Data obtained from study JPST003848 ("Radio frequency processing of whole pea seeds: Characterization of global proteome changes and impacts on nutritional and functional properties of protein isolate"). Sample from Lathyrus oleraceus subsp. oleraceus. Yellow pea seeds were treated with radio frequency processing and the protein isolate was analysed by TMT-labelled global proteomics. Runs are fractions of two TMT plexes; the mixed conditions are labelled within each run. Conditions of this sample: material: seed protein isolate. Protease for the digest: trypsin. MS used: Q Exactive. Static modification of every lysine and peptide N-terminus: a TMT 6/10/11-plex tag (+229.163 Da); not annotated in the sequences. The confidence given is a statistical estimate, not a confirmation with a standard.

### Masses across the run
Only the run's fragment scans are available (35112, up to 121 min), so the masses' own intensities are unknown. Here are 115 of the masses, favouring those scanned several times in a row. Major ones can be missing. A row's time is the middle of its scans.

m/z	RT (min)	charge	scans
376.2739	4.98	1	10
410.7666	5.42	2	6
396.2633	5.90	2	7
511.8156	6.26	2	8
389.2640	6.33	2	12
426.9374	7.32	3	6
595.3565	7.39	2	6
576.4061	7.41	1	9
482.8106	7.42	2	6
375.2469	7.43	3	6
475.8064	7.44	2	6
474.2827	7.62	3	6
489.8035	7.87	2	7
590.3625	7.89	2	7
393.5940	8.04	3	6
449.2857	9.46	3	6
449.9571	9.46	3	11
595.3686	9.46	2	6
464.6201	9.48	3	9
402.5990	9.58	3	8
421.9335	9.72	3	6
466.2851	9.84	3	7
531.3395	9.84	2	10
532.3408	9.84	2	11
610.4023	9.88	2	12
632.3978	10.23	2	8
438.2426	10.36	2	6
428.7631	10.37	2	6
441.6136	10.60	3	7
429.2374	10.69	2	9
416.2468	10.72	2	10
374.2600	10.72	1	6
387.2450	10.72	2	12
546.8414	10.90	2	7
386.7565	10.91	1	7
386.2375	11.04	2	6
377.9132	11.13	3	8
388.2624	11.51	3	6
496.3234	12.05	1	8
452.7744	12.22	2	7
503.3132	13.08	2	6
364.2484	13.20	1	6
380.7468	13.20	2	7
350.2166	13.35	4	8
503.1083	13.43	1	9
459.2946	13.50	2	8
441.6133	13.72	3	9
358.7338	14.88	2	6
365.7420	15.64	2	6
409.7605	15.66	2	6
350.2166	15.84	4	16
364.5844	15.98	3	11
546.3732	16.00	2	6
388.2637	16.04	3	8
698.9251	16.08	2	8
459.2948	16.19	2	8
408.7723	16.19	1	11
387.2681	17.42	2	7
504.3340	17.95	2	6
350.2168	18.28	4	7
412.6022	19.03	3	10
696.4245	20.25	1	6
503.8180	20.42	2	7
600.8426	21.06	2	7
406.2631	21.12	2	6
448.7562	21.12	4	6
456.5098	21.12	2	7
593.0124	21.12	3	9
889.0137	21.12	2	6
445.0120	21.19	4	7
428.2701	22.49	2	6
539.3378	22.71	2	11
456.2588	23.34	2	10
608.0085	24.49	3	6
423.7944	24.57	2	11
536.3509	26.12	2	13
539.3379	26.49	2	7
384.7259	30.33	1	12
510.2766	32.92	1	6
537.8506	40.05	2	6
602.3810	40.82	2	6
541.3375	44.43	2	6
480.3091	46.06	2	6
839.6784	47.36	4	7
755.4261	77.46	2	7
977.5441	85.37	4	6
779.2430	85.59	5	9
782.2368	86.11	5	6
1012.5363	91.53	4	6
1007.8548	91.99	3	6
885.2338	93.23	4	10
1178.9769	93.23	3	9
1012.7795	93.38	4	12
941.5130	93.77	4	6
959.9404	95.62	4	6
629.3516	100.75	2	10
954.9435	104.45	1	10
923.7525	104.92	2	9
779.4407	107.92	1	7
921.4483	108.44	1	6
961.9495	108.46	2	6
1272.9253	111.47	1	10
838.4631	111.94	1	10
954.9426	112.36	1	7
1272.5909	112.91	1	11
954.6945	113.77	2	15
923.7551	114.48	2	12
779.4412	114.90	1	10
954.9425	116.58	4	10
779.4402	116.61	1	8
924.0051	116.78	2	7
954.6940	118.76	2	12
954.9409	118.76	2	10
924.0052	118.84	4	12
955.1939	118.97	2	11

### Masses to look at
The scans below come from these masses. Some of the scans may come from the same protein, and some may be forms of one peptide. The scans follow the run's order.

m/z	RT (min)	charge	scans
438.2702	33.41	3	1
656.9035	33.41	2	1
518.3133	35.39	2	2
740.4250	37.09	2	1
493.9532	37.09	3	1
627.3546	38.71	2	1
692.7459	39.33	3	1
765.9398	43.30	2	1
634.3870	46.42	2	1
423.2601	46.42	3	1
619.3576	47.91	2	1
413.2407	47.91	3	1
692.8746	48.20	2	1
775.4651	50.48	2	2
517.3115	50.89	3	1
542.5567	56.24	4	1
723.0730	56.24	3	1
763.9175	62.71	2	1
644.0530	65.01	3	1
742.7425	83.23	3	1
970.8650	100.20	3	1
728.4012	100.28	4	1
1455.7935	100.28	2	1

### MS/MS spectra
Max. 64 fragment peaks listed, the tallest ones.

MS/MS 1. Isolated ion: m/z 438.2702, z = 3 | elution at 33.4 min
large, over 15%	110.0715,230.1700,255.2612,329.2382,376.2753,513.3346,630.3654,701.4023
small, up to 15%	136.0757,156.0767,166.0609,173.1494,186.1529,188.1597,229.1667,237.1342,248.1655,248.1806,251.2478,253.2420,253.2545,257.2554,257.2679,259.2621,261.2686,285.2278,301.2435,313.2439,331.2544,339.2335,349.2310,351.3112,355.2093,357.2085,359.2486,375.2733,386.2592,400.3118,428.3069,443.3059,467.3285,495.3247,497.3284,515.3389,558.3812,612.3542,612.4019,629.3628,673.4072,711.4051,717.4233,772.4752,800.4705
Matches:
  VVSDAVHK | confident
From: Low-temperature-induced 65 kDa protein (KIW84_012911, A0A9D5BIT4)
Fragment matches:
* 630.3654 = b4
* 513.3346 = y2
* 376.2753 = y1
* 230.1700 = whole tag
* 110.0715 = H immonium
* 701.4023 = b5
* 329.2382 = b1
* 428.3069 = b2
* 301.2435 = a1
* 515.3389 = b3
* 673.4072 = a5
* 497.3284 = b3-18
* 800.4705 = b6
* 612.3542 = b4-18
* 612.4019 = y3
* 772.4752 = a6
* 400.3118 = a2
* 359.2486 = y1-17
* 237.1342 = int. VH
* 495.3247 = y2-18

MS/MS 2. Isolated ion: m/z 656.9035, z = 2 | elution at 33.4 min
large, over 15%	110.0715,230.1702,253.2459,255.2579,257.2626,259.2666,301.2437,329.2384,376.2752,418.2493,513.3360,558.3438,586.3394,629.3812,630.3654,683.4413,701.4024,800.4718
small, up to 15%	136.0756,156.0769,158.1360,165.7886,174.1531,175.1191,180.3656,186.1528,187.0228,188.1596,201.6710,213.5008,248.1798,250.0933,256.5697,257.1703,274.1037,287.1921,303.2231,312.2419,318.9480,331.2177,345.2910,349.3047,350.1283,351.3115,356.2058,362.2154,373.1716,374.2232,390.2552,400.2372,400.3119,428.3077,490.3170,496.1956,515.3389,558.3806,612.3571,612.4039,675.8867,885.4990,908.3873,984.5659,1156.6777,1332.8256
The same neutral mass as scan 1, in a different charge state and at about the same time. The peaks in common include that scan's b2, b3, b4, b5, b6, y1, y2 and y3.
Matches:
  VVSDAVHK | confident
From: Low-temperature-induced 65 kDa protein (KIW84_012911, A0A9D5BIT4)
Fragment matches:
* 230.1702 = whole tag
* 630.3654 = b4
* 701.4024 = b5
* 513.3360 = y2
* 376.2752 = y1
* 329.2384 = b1
* 110.0715 = H immonium
* 301.2437 = a1
* 800.4718 = b6
* 683.4413 = y4
* 428.3077 = b2
* 984.5659 = y7
* 612.4039 = y3
* 515.3389 = b3
* 885.4990 = y6
* 373.1716 = int. VSDA
* 612.3571 = b4-18
* 400.3119 = a2
* 274.1037 = int. SDA

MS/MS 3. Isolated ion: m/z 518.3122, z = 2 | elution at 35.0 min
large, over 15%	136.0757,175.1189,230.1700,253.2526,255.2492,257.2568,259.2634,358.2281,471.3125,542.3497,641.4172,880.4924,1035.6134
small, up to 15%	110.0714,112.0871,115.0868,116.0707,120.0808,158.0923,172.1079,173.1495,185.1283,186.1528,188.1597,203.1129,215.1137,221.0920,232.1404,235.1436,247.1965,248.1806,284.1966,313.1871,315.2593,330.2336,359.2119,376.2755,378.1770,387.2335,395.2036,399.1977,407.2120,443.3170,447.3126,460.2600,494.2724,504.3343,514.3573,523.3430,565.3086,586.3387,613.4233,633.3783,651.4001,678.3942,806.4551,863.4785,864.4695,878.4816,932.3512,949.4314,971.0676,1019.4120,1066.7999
Matches:
  QLAVYGR | confident
From: E1 ubiquitin-activating enzyme (KIW84_021777, A0A9D4YDA1)
Fragment matches:
* 230.1700 = whole tag
* 542.3497 = b3
* 1035.6134 = parent
* 358.2281 = b1
* 136.0757 = Y immonium
* 471.3125 = b2
* 175.1189 = y1
* 641.4172 = b4
* 565.3086 = y5
* 158.0923 = y1-17
* 378.1770 = y3-17
* 678.3942 = y6
* 330.2336 = a1
* 215.1137 = y2-17
* 112.0871 = R-17 immonium
* 494.2724 = y4
* 284.1966 = int. LAV
* 232.1404 = y2
* 395.2036 = y3
* 443.3170 = a2
* 613.4233 = a4
* 514.3573 = a3

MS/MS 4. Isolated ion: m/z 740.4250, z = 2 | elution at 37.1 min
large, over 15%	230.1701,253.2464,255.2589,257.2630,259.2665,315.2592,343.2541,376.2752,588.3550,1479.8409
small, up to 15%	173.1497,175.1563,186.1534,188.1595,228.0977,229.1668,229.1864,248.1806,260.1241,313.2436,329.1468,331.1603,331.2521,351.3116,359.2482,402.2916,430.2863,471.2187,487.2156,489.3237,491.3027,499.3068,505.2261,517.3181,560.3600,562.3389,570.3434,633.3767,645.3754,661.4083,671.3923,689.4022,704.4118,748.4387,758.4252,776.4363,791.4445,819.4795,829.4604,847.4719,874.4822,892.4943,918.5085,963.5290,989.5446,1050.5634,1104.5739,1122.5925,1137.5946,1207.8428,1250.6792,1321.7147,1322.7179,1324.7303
Matches:
  ISSATSAAADK | confident
From: Low-temperature-induced 65 kDa protein (KIW84_012911, A0A9D5BIT4)
Fragment matches:
* 230.1701 = whole tag
* 376.2752 = y1
* 1479.8409 = parent
* 315.2592 = a1
* 343.2541 = b1
* 588.3550 = b4
* 847.4719 = b7
* 430.2863 = b2
* 517.3181 = b3
* 1104.5739 = b10
* 776.4363 = b6
* 633.3767 = y4
* 689.4022 = b5
* 918.5085 = b8
* 562.3389 = y3
* 1137.5946 = y10
* 491.3027 = y2
* 791.4445 = y6
* 704.4118 = y5
* 892.4943 = y7
* 560.3600 = a4
* 758.4252 = b6-18
* 489.3237 = a3
* 748.4387 = a6
* 499.3068 = b3-18
* 989.5446 = b9
* 661.4083 = a5
* 829.4604 = b7-18
* 963.5290 = y8
* 1050.5634 = y9
* 819.4795 = a7
* 402.2916 = a2
* 671.3923 = b5-18
* 874.4822 = y7-18
* 570.3434 = b4-18
* 331.1603 = int. ATSA
* 329.1468 = int. AAAD
* 359.2482 = y1-17
* 260.1241 = int. SAT

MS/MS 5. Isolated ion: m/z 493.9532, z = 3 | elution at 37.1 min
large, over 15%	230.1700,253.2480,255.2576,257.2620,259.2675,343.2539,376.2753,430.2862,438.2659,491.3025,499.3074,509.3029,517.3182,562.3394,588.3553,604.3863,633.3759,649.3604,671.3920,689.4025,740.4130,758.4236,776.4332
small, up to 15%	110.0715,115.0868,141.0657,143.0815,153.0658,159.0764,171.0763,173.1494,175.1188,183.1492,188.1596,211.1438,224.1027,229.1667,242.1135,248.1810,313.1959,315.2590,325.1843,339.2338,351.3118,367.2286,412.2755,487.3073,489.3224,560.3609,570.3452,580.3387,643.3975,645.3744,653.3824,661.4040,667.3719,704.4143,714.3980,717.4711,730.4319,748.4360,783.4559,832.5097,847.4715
Same neutral mass as scan 4, at another charge and at about the same time. The peaks in common include scan 4's b5, b6, b7, y1, y2, y3, y4 and y5.
Matches:
  ISSATSAAADK | confident
From: Low-temperature-induced 65 kDa protein (KIW84_012911, A0A9D5BIT4)
Fragment matches:
* 376.2753 = y1
* 230.1700 = whole tag
* 491.3025 = y2
* 758.4236 = b6-18
* 517.3182 = b3
* 588.3553 = b4
* 562.3394 = y3
* 671.3920 = b5-18
* 499.3074 = b3-18
* 633.3759 = y4
* 689.4025 = b5
* 776.4332 = b6
* 343.2539 = b1
* 430.2862 = b2
* 560.3609 = a4
* 570.3452 = b4-18
* 315.2590 = a1
* 489.3224 = a3
* 143.0815 = int. AA
* 115.0868 = int. AA-28
* 159.0764 = int. SA
* 847.4715 = b7
* 748.4360 = a6
* 661.4040 = a5
* 412.2755 = b2-18
* 704.4143 = y5
* 141.0657 = int. SA-18

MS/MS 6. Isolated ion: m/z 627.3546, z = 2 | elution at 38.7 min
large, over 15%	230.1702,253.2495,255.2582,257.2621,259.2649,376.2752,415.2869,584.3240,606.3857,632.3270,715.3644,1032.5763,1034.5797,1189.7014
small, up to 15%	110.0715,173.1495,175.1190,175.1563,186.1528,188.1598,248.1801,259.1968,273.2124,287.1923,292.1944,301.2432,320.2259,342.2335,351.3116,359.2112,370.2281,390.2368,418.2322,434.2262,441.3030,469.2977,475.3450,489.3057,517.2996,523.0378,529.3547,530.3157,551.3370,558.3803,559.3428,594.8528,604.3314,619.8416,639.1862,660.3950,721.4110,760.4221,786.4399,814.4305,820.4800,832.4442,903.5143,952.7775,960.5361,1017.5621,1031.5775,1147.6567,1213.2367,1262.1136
Matches:
  GM(ox)VDMVK | possible
  GMVDM(ox)VK | possible
From: Low-temperature-induced 65 kDa protein (KIW84_012911, A0A9D5BIT4)
Fragment matches (best match):
* 230.1702 = whole tag
* 584.3240 = b4-64
* 376.2752 = y1
* 715.3644 = b5-64
* 606.3857 = y3
* 814.4305 = b6-64
* 287.1923 = b1
* 475.3450 = y2
* 370.2281 = b2-64
* 259.1968 = a1
* 469.2977 = b3-64
* 903.5143 = y6-64
* 721.4110 = y4
* 820.4800 = y5
* 434.2262 = b2

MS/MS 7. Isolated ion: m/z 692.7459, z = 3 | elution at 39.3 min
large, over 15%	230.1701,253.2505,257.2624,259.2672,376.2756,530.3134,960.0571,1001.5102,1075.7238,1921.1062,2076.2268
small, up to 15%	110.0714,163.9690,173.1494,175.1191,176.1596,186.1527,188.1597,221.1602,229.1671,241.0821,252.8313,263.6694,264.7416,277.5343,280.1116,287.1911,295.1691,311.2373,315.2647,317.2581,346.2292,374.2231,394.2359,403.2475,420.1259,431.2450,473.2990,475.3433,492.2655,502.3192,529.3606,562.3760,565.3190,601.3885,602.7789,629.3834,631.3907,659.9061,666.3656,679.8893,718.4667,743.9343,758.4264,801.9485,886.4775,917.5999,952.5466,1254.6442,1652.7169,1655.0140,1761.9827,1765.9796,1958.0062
Matches:
  GSGVVEQDKGVSVK | confident
From: Low-temperature-induced 65 kDa protein (KIW84_012911, A0A9D5BIT4)
Fragment matches:
* 230.1701 = whole tag
* 2076.2268 = parent
* 1075.7238 = y6
* 530.3134 = b4
* 1001.5102 = b8
* 376.2756 = y1
* 502.3192 = a4
* 562.3760 = y3
* 758.4264 = b6
* 629.3834 = b5
* 718.4667 = y5
* 431.2450 = b3
* 475.3433 = y2
* 886.4775 = b7
* 346.2292 = a2
* 287.1911 = b1
* 374.2231 = b2
* 403.2475 = a3
* 659.9061 = y8^2
* 601.3885 = a5
* 679.8893 = b9^2
* 529.3606 = y6-18^2

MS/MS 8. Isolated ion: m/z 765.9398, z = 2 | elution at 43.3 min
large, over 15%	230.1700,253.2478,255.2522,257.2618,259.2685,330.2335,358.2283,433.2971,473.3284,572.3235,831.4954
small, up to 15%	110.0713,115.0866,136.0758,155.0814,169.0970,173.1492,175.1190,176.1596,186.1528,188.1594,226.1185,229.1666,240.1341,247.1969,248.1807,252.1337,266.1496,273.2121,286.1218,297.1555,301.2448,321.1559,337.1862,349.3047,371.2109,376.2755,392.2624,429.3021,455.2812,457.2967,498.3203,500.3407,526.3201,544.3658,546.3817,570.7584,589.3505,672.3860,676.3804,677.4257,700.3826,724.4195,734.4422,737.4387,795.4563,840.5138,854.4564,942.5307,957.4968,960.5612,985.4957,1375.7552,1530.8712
Matches:
  QVDQPGMIGK | confident
From: D-3-phosphoglycerate dehydrogenase (KIW84_065891, A0A9D4WGM7)
Fragment matches:
* 230.1700 = whole tag
* 572.3235 = b3
* 358.2283 = b1
* 831.4954 = y6
* 433.2971 = y2
* 330.2335 = a1
* 700.3826 = b4
* 376.2755 = y1
* 546.3817 = y3
* 942.5307 = y7-17
* 457.2967 = b2
* 1530.8712 = parent
* 672.3860 = a4
* 985.4957 = b7
* 286.1218 = int. PGM
* 854.4564 = b6
* 429.3021 = a2
* 957.4968 = a7
* 734.4422 = y5
* 677.4257 = y4

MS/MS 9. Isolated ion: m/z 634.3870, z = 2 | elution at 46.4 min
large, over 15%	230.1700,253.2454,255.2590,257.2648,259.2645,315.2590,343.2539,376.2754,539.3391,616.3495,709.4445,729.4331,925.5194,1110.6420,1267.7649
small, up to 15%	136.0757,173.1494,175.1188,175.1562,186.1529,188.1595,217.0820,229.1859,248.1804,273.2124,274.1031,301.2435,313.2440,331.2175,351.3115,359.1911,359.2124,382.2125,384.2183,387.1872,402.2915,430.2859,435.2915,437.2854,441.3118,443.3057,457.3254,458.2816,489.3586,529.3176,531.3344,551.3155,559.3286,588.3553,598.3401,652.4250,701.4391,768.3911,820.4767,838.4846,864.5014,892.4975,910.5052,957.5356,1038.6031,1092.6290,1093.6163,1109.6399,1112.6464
Matches:
  ISEGLYK | confident
From: Low-temperature-induced 65 kDa protein (KIW84_012911, A0A9D5BIT4)
Fragment matches:
* 230.1700 = whole tag
* 1267.7649 = parent
* 315.2590 = a1
* 925.5194 = y6
* 376.2754 = y1
* 616.3495 = b4
* 343.2539 = b1
* 539.3391 = y2
* 709.4445 = y4
* 729.4331 = b5
* 559.3286 = b3
* 701.4391 = a5
* 430.2859 = b2
* 892.4975 = b6
* 531.3344 = a3
* 274.1031 = int. SEG
* 838.4846 = y5
* 652.4250 = y3
* 864.5014 = a6
* 136.0757 = Y immonium
* 402.2915 = a2
* 387.1872 = int. SEGL
* 588.3553 = a4
* 820.4767 = y5-18
* 598.3401 = b4-18

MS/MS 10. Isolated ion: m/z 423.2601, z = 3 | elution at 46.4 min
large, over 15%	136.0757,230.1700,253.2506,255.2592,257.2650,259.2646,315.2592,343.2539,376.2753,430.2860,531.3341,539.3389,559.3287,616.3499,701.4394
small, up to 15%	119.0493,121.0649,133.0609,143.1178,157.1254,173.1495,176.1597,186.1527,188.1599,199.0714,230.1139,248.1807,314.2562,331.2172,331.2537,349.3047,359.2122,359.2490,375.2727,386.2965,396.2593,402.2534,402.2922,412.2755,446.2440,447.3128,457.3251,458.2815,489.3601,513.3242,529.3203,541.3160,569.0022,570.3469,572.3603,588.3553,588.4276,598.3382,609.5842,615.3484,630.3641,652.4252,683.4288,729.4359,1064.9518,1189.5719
The same neutral mass as scan 9, in a different charge state and at about the same time. Shared peaks include scan 9's b1, b2, b3, b4, b5, y1, y2 and y3.
Matches:
  ISEGLYK | confident
From: Low-temperature-induced 65 kDa protein (KIW84_012911, A0A9D5BIT4)
Fragment matches:
* 376.2753 = y1
* 616.3499 = b4
* 136.0757 = Y immonium
* 539.3389 = y2
* 230.1700 = whole tag
* 559.3287 = b3
* 343.2539 = b1
* 430.2860 = b2
* 315.2592 = a1
* 531.3341 = a3
* 701.4394 = a5
* 412.2755 = b2-18
* 588.3553 = a4
* 598.3382 = b4-18
* 541.3160 = b3-18
* 729.4359 = b5
* 402.2922 = a2
* 359.2490 = y1-17
* 652.4252 = y3

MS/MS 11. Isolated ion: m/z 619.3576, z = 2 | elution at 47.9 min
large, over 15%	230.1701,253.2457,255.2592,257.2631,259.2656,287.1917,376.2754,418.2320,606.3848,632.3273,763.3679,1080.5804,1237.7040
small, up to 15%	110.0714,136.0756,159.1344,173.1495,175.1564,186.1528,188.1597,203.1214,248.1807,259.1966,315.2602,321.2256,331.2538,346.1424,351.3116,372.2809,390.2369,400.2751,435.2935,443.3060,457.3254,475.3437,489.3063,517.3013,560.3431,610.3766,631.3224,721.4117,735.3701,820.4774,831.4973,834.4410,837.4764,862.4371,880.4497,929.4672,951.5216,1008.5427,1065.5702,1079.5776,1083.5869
Matches:
  GMVDMVK | confident
From: Low-temperature-induced 65 kDa protein (KIW84_012911, A0A9D5BIT4)
Fragment matches:
* 632.3273 = b4
* 230.1701 = whole tag
* 1237.7040 = parent
* 376.2754 = y1
* 418.2320 = b2
* 606.3848 = y3
* 287.1917 = b1
* 763.3679 = b5
* 390.2369 = a2
* 475.3437 = y2
* 517.3013 = b3
* 721.4117 = y4
* 862.4371 = b6
* 489.3063 = a3
* 834.4410 = a6
* 820.4774 = y5
* 259.1966 = a1
* 735.3701 = a5
* 951.5216 = y6
* 346.1424 = int. MVD

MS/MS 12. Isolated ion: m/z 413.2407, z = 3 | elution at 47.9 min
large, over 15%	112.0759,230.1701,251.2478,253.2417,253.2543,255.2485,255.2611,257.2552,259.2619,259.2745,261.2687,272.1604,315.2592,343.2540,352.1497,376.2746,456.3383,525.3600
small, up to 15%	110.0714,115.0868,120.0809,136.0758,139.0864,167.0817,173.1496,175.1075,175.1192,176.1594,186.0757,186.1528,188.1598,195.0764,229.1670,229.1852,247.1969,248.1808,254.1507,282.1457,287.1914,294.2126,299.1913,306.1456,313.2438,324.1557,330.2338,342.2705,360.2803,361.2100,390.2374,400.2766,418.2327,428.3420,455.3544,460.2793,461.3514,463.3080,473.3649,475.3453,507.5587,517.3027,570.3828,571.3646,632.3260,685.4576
The same neutral mass as scan 11, in a different charge state and at about the same time. The peaks in common include that scan's b1, b2, b3, b4, y1 and y2.
Matches:
  GMVDMVK | probable
From: Low-temperature-induced 65 kDa protein (KIW84_012911, A0A9D5BIT4)
Fragment matches:
* 230.1701 = whole tag
* 376.2746 = y1
* 632.3260 = b4
* 287.1914 = b1
* 390.2374 = a2
* 517.3027 = b3
* 361.2100 = y4^2
* 475.3453 = y2
* 418.2327 = b2

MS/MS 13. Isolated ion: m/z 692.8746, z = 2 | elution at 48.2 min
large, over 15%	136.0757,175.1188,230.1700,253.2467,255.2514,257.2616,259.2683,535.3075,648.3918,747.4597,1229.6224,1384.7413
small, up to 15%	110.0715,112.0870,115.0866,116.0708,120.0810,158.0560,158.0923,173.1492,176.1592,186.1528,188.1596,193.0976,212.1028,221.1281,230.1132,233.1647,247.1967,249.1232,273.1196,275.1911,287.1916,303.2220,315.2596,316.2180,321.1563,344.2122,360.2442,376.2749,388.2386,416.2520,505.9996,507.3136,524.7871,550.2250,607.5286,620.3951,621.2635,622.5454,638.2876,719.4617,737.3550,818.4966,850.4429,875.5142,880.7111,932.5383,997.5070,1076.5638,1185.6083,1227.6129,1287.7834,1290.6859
Matches:
  GTFIVAGGYDR | confident
From: 12-oxophytodienoate reductase 1 (KIW84_060012, A0A9D4VYV4)
Fragment matches:
* 230.1700 = whole tag
* 648.3918 = b4
* 175.1188 = y1
* 535.3075 = b3
* 1384.7413 = parent
* 747.4597 = b5
* 136.0757 = Y immonium
* 507.3136 = a3
* 388.2386 = b2
* 620.3951 = a4
* 120.0810 = F immonium
* 158.0923 = y1-17
* 932.5383 = b8
* 273.1196 = y2-17
* 360.2442 = a2
* 737.3550 = y7
* 287.1916 = b1
* 112.0870 = R-17 immonium
* 550.2250 = y5-17
* 997.5070 = y9
* 850.4429 = y8
* 638.2876 = y6
* 818.4966 = b6
* 719.4617 = a5
* 621.2635 = y6-17
* 875.5142 = b7

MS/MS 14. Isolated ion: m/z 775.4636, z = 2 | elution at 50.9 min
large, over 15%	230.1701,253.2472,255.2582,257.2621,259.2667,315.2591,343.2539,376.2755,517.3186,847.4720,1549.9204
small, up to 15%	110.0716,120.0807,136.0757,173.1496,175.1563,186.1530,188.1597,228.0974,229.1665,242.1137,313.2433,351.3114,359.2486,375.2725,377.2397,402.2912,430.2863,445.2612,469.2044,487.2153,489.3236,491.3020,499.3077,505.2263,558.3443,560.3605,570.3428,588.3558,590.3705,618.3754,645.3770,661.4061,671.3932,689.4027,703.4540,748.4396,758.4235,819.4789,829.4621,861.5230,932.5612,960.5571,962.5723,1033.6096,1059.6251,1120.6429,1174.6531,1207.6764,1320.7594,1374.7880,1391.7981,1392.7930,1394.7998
Matches:
  ISSATSAIVDK | confident
From: Low-temperature-induced 65 kDa protein (KIW84_012911, A0A9D5BIT4)
Fragment matches:
* 230.1701 = whole tag
* 376.2755 = y1
* 1549.9204 = parent
* 847.4720 = b7
* 315.2591 = a1
* 343.2539 = b1
* 517.3186 = b3
* 590.3705 = y3
* 588.3558 = b4
* 491.3020 = y2
* 960.5571 = b8
* 689.4027 = b5
* 430.2863 = b2
* 1174.6531 = b10
* 829.4621 = b7-18
* 1207.6764 = y10
* 758.4235 = b6-18
* 1059.6251 = b9
* 703.4540 = y4
* 489.3236 = a3
* 861.5230 = y6
* 560.3605 = a4
* 962.5723 = y7
* 819.4789 = a7
* 671.3932 = b5-18
* 661.4061 = a5
* 1033.6096 = y8
* 1120.6429 = y9
* 499.3077 = b3-18
* 570.3428 = b4-18
* 932.5612 = a8
* 359.2486 = y1-17
* 402.2912 = a2

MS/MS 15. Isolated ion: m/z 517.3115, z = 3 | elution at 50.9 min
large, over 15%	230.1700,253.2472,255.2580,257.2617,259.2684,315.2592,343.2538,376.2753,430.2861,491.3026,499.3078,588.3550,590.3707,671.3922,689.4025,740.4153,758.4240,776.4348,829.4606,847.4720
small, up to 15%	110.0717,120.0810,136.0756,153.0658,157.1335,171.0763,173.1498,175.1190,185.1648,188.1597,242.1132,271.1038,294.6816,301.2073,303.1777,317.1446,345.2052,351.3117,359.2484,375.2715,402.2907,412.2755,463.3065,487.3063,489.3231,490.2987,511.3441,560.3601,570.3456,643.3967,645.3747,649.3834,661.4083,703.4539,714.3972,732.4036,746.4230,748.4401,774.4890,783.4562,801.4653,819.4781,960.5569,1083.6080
Same neutral mass as scan 14, at another charge and at about the same time. The peaks in common include that scan's b4, b5, b7, b8, y1, y2, y3 and y4.
Matches:
  ISSATSAIVDK | confident
From: Low-temperature-induced 65 kDa protein (KIW84_012911, A0A9D5BIT4)
Fragment matches:
* 491.3026 = y2
* 376.2753 = y1
* 758.4240 = b6-18
* 590.3707 = y3
* 230.1700 = whole tag
* 588.3550 = b4
* 776.4348 = b6
* 671.3922 = b5-18
* 689.4025 = b5
* 847.4720 = b7
* 499.3078 = b3-18
* 829.4606 = b7-18
* 343.2538 = b1
* 430.2861 = b2
* 315.2592 = a1
* 570.3456 = b4-18
* 703.4539 = y4
* 560.3601 = a4
* 748.4401 = a6
* 819.4781 = a7
* 489.3231 = a3
* 661.4083 = a5
* 412.2755 = b2-18
* 345.2052 = y8^3
* 402.2907 = a2
* 774.4890 = y5
* 960.5569 = b8
* 359.2484 = y1-17

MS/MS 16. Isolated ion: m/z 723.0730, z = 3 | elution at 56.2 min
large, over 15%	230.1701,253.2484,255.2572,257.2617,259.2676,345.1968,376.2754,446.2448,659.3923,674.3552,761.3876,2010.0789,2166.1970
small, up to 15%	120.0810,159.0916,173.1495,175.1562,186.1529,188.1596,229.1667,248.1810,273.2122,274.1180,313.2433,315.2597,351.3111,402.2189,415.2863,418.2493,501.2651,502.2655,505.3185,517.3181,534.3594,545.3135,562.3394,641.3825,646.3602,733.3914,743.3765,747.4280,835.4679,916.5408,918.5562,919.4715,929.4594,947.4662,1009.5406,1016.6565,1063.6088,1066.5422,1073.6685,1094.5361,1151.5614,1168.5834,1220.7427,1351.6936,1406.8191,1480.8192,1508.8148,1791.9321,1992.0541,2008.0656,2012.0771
Matches:
  DTVESWFGKPGEK | confident
From: Low-temperature-induced 65 kDa protein (KIW84_012911, A0A9D5BIT4)
Fragment matches:
* 230.1701 = whole tag
* 659.3923 = y4
* 674.3552 = b4
* 761.3876 = b5
* 345.1968 = b1
* 446.2448 = b2
* 376.2754 = y1
* 1508.8148 = b9
* 1480.8192 = a9
* 545.3135 = b3
* 1073.6685 = y6
* 919.4715 = a6
* 562.3394 = y3
* 1094.5361 = b7
* 947.4662 = b6
* 517.3181 = a3
* 418.2493 = a2
* 159.0916 = W immonium
* 743.3765 = b5-18
* 1220.7427 = y7
* 1151.5614 = b8
* 646.3602 = a4
* 733.3914 = a5
* 929.4594 = b6-18
* 1016.6565 = y5
* 120.0810 = F immonium
* 1406.8191 = y8
* 505.3185 = y2
* 1791.9321 = b12
* 1066.5422 = a7
* 747.4280 = y9^2
* 641.3825 = y4-18

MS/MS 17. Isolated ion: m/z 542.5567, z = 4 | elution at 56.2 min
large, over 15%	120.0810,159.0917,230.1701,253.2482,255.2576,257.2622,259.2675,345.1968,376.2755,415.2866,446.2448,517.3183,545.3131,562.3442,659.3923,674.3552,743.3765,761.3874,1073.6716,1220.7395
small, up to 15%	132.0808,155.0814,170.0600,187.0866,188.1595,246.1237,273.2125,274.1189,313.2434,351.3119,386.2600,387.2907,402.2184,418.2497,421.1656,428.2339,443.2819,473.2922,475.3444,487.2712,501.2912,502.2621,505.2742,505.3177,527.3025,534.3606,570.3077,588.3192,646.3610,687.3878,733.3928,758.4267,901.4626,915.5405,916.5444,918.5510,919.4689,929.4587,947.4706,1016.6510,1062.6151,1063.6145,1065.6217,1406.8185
The same neutral mass as scan 16, at another charge and at about the same time. Recurring here: that scan's y1, y2, y3, y4, y5, y6, y7 and y8.
Matches:
  DTVESWFGKPGEK | confident
From: Low-temperature-induced 65 kDa protein (KIW84_012911, A0A9D5BIT4)
Fragment matches:
* 230.1701 = whole tag
* 659.3923 = y4
* 159.0917 = W immonium
* 1073.6716 = y6
* 674.3552 = b4
* 1220.7395 = y7
* 446.2448 = b2
* 761.3874 = b5
* 120.0810 = F immonium
* 545.3131 = b3
* 743.3765 = b5-18
* 562.3442 = y3
* 415.2866 = int. GK
* 376.2755 = y1
* 345.1968 = b1
* 517.3183 = a3
* 418.2497 = a2
* 646.3610 = a4
* 733.3928 = a5
* 505.3177 = y2
* 1016.6510 = y5
* 919.4689 = a6
* 246.1237 = int. SW-28
* 1406.8185 = y8
* 527.3025 = b3-18
* 428.2339 = b2-18
* 274.1189 = int. SW
* 947.4706 = b6
* 387.2907 = int. GK-28
* 155.0814 = int. PG
* 929.4587 = b6-18

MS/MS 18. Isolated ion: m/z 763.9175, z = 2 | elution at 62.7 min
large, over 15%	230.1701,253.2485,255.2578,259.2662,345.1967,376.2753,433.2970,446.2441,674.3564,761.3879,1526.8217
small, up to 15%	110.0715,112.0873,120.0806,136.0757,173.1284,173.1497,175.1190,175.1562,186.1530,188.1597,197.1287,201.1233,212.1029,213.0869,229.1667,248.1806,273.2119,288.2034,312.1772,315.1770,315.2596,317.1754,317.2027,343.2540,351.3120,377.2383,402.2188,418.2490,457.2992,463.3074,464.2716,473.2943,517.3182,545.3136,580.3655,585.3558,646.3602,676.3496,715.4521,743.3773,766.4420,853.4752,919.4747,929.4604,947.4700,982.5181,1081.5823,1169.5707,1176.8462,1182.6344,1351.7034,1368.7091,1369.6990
Against scan 16, this peptide measures about 640.38 Da lighter. The peaks in common include scan 16's b1, b2, b3, b4, b5, b6 and y1. Moved by the same mass: that scan's y6 to 433.2970 (y2 here), y7 to 580.3655 (y3 here), y8 to 766.4420 (y4 here).
Matches:
  DTVESWFGK | confident
From: Low-temperature-induced 65 kDa protein (KIW84_012911, A0A9D5BIT4)
Fragment matches:
* 230.1701 = whole tag
* 446.2441 = b2
* 345.1967 = b1
* 674.3564 = b4
* 376.2753 = y1
* 1526.8217 = parent
* 761.3879 = b5
* 433.2970 = y2
* 580.3655 = y3
* 919.4747 = a6
* 545.3136 = b3
* 853.4752 = y5
* 418.2490 = a2
* 120.0806 = F immonium
* 517.3182 = a3
* 646.3602 = a4
* 743.3773 = b5-18
* 766.4420 = y4
* 947.4700 = b6
* 982.5181 = y6
* 929.4604 = b6-18
* 1182.6344 = y8
* 317.2027 = a1
* 1081.5823 = y7

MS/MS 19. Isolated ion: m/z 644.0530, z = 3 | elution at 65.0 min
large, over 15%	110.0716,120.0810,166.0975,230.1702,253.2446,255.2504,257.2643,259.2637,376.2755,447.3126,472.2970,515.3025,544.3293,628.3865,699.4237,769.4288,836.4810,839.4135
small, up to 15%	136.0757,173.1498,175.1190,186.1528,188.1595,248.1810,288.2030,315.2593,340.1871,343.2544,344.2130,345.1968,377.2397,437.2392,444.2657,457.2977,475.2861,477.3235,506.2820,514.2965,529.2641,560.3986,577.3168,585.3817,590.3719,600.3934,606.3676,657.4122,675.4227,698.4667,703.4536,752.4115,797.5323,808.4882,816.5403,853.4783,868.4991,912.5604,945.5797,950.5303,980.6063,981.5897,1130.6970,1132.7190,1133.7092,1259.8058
Matches:
  DVALAHILVYETK | confident
From: NAD-dependent epimerase/dehydratase domain-containing protein (KIW84_063590, A0A9D4W9Y0)
Fragment matches:
* 699.4237 = b5
* 110.0716 = H immonium
* 230.1702 = whole tag
* 628.3865 = b4
* 376.2755 = y1
* 836.4810 = b6
* 515.3025 = b3
* 769.4288 = y4
* 477.3235 = y2
* 808.4882 = a6
* 606.3676 = y3
* 868.4991 = y5
* 444.2657 = b2
* 345.1968 = b1
* 475.2861 = b7^2
* 981.5897 = y6
* 600.3934 = a4
* 136.0757 = Y immonium
Likely interfering peptide: LELLVDK, 2+, precursor 644.42. Ions: b2 472.2970, b3 585.3817, y3 590.3719, b4 698.4667, y4 703.4536, b5 797.5323, y5 816.5403, b6 912.5604, y6 945.5797

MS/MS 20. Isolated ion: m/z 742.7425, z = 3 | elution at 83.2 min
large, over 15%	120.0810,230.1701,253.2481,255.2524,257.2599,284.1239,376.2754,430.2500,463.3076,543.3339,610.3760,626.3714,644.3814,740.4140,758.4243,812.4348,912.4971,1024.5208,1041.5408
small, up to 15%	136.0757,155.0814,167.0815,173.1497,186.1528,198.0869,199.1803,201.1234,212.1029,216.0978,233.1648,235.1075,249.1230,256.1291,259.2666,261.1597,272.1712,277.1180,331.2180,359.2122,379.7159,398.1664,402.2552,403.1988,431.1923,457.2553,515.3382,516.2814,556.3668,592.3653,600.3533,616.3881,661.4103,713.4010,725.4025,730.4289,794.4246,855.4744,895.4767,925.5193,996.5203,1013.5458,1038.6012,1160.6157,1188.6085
Matches:
  EALTNPGEFLLSDFSK | confident
From: E1 ubiquitin-activating enzyme (KIW84_021777, A0A9D4YDA1)
Fragment matches:
* 758.4243 = b5
* 120.0810 = F immonium
* 284.1239 = int. PGE
* 1041.5408 = b8
* 463.3076 = y2
* 812.4348 = y5
* 610.3760 = y3
* 644.3814 = b4
* 543.3339 = b3
* 230.1701 = whole tag
* 376.2754 = y1
* 912.4971 = b7
* 626.3714 = b4-18
* 740.4140 = b5-18
* 1024.5208 = b8-17
* 430.2500 = b2
* 925.5193 = y6
* 725.4025 = y4
* 155.0814 = int. PG
* 895.4767 = b7-17
* 730.4289 = a5
* 359.2122 = b1
* 855.4744 = b6
* 1013.5458 = a8
* 1188.6085 = b9
* 431.1923 = int. PGEF
* 233.1648 = int. FL-28
* 515.3382 = a3
* 198.0869 = int. TN-18
* 277.1180 = int. EF
* 1160.6157 = a9
* 261.1597 = int. FL
* 212.1029 = int. NP
* 331.2180 = a1
* 616.3881 = a4
* 249.1230 = int. EF-28
* 794.4246 = y5-18
* 402.2552 = a2
* 398.1664 = int. NPGE
* 1038.6012 = y7
* 201.1234 = int. LS
* 235.1075 = int. FS
* 592.3653 = y3-18
* 216.0978 = int. TN

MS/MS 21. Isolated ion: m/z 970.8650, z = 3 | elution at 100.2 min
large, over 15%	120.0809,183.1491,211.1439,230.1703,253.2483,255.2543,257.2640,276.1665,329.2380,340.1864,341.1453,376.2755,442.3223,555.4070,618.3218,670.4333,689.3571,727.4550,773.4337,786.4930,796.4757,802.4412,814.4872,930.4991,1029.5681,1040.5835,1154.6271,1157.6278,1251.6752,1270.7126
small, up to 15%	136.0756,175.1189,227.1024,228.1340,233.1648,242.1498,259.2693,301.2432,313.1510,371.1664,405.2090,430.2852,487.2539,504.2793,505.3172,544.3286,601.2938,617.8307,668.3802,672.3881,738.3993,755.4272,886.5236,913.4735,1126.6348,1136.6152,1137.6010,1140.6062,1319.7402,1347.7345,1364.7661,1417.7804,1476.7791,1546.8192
Matches:
  VILDGSPENPLEFIQVQIANVETR | confident
From: D-3-phosphoglycerate dehydrogenase (KIW84_065891, A0A9D4WGM7)
Fragment matches:
* 1154.6271 = b9
* 814.4872 = b6
* 930.4991 = y8
* 670.4333 = b4
* 1157.6278 = y10
* 340.1864 = int. PLE
* 1029.5681 = y9
* 341.1453 = int. PEN
* 689.3571 = y6
* 1040.5835 = b8
* 276.1665 = y2
* 120.0809 = F immonium
* 183.1491 = int. PL-28
* 796.4757 = b6-18
* 211.1439 = int. PL
* 618.3218 = y5
* 442.3223 = b2
* 230.1703 = whole tag
* 1251.6752 = b10
* 802.4412 = y7
* 727.4550 = b5
* 1270.7126 = y11
* 329.2380 = b1
* 786.4930 = a6
* 555.4070 = b3
* 1136.6152 = b9-18
* 227.1024 = int. PE
* 1546.8192 = y13
* 1417.7804 = y12
* 1347.7345 = b11-17
* 1137.6010 = b9-17
* 175.1189 = y1
* 1140.6062 = y10-17
* 1364.7661 = b11
* 405.2090 = y3
* 242.1498 = int. IQ
* 487.2539 = y4-17
* 913.4735 = y8-17
* 1476.7791 = b12-17
* 228.1340 = int. QV
* 601.2938 = y5-17
* 504.2793 = y4
* 301.2432 = a1
* 1126.6348 = a9

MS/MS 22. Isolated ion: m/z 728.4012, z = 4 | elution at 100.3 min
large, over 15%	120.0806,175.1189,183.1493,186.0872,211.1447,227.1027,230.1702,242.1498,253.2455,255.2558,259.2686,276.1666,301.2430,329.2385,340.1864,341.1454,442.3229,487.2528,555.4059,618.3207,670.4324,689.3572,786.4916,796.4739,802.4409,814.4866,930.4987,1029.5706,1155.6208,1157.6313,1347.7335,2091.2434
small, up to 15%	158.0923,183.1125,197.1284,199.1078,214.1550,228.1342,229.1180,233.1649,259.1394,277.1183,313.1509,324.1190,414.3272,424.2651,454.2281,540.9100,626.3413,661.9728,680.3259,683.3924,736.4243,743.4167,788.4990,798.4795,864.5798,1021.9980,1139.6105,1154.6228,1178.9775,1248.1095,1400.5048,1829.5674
Same neutral mass as scan 21, at another charge and at about the same time. Recurring here: that scan's y1, y2, y5, y6, y7, y8, y9 and y10.
Matches:
  VILDGSPENPLEFIQVQIANVETR | confident
From: D-3-phosphoglycerate dehydrogenase (KIW84_065891, A0A9D4WGM7)
Fragment matches:
* 670.4324 = b4
* 814.4866 = b6
* 689.3572 = y6
* 442.3229 = b2
* 329.2385 = b1
* 802.4409 = y7
* 930.4987 = y8
* 340.1864 = int. PLE
* 120.0806 = F immonium
* 276.1666 = y2
* 341.1454 = int. PEN
* 227.1027 = int. PE
* 230.1702 = whole tag
* 211.1447 = int. PL
* 555.4059 = b3
* 796.4739 = b6-18
* 183.1493 = int. PL-28
* 786.4916 = a6
* 618.3207 = y5
* 301.2430 = a1
* 1029.5706 = y9
* 175.1189 = y1
* 1347.7335 = b11-17
* 186.0872 = int. AN
* 1157.6313 = y10
* 487.2528 = y4-17
* 242.1498 = int. IQ
* 259.1394 = y2-17
* 680.3259 = int. PENPLE
* 1154.6228 = b9
* 414.3272 = a2
* 158.0923 = y1-17
* 1139.6105 = y10-18
* 214.1550 = int. IQ-28
* 454.2281 = int. ENPL
* 228.1342 = int. QV
* 199.1078 = int. PE-28
* 229.1180 = int. LD
* 277.1183 = int. EF

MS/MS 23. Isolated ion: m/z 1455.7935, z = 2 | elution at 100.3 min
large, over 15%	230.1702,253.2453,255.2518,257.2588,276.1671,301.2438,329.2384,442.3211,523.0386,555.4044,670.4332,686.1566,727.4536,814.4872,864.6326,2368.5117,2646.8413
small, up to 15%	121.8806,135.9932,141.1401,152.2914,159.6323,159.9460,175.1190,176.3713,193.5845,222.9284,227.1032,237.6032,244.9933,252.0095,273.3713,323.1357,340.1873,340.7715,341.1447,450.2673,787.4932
The same neutral mass as scan 21, in a different charge state and at about the same time. The peaks in common include scan 21's b1, b2, b3, b4, b5, b6, y1 and y2.
Matches:
  VILDGSPENPLEFIQVQIANVETR | probable
From: D-3-phosphoglycerate dehydrogenase (KIW84_065891, A0A9D4WGM7)
Fragment matches:
* 230.1702 = whole tag
* 329.2384 = b1
* 442.3211 = b2
* 670.4332 = b4
* 301.2438 = a1
* 814.4872 = b6
* 276.1671 = y2
* 727.4536 = b5
* 555.4044 = b3
* 175.1190 = y1
* 341.1447 = int. PEN
* 340.1873 = int. PLE
* 323.1357 = int. PEN-18
* 227.1032 = int. PE

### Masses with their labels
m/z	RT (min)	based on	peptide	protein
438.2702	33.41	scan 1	VVSDAVHK	Low-temperature-induced 65 kDa protein (A0A9D5BIT4)
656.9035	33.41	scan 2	VVSDAVHK	Low-temperature-induced 65 kDa protein (A0A9D5BIT4)
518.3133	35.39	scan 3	QLAVYGR	E1 ubiquitin-activating enzyme (A0A9D4YDA1)
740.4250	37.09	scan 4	ISSATSAAADK	Low-temperature-induced 65 kDa protein (A0A9D5BIT4)
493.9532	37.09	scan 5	ISSATSAAADK	Low-temperature-induced 65 kDa protein (A0A9D5BIT4)
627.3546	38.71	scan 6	GM(ox)VDMVK (site uncertain)	Low-temperature-induced 65 kDa protein (A0A9D5BIT4)
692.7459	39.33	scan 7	GSGVVEQDKGVSVK	Low-temperature-induced 65 kDa protein (A0A9D5BIT4)
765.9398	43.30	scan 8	QVDQPGMIGK	D-3-phosphoglycerate dehydrogenase (A0A9D4WGM7)
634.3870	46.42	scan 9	ISEGLYK	Low-temperature-induced 65 kDa protein (A0A9D5BIT4)
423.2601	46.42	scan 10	ISEGLYK	Low-temperature-induced 65 kDa protein (A0A9D5BIT4)
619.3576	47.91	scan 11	GMVDMVK	Low-temperature-induced 65 kDa protein (A0A9D5BIT4)
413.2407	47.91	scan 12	GMVDMVK	Low-temperature-induced 65 kDa protein (A0A9D5BIT4)
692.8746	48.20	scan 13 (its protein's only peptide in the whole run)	GTFIVAGGYDR	12-oxophytodienoate reductase 1 (A0A9D4VYV4) (rests on one peptide)
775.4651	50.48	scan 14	ISSATSAIVDK	Low-temperature-induced 65 kDa protein (A0A9D5BIT4)
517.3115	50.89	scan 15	ISSATSAIVDK	Low-temperature-induced 65 kDa protein (A0A9D5BIT4)
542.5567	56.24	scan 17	DTVESWFGKPGEK	Low-temperature-induced 65 kDa protein (A0A9D5BIT4)
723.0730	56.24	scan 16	DTVESWFGKPGEK	Low-temperature-induced 65 kDa protein (A0A9D5BIT4)
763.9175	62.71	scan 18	DTVESWFGK	Low-temperature-induced 65 kDa protein (A0A9D5BIT4)
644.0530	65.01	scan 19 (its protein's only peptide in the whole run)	DVALAHILVYETK	NAD-dependent epimerase/dehydratase domain-containing protein (A0A9D4W9Y0) (rests on one peptide)
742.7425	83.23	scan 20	EALTNPGEFLLSDFSK	E1 ubiquitin-activating enzyme (A0A9D4YDA1)
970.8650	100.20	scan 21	VILDGSPENPLEFIQVQIANVETR	D-3-phosphoglycerate dehydrogenase (A0A9D4WGM7)
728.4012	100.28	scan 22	VILDGSPENPLEFIQVQIANVETR	D-3-phosphoglycerate dehydrogenase (A0A9D4WGM7)
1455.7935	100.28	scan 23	VILDGSPENPLEFIQVQIANVETR	D-3-phosphoglycerate dehydrogenase (A0A9D4WGM7)

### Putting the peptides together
- Scans 1, 2, 4, 5, 6, 7, 9, 10, 11, 12, 14, 15, 16, 17 and 18: 8 peptides of Low-temperature-induced 65 kDa protein (KIW84_012911, A0A9D5BIT4). These scans cover residues 734-744, 826-836, 888-901, 921-927, 952-959 and 1001-1020 of its 1036 residues.
- Scans 3 and 20: 2 peptides of E1 ubiquitin-activating enzyme (KIW84_021777, A0A9D4YDA1). These scans cover residues 110-116 and 363-378 of its 1109 residues.
- Scans 8, 21, 22 and 23: 2 peptides of D-3-phosphoglycerate dehydrogenase (KIW84_065891, A0A9D4WGM7). These scans cover residues 457-480 and 525-534 of its 592 residues.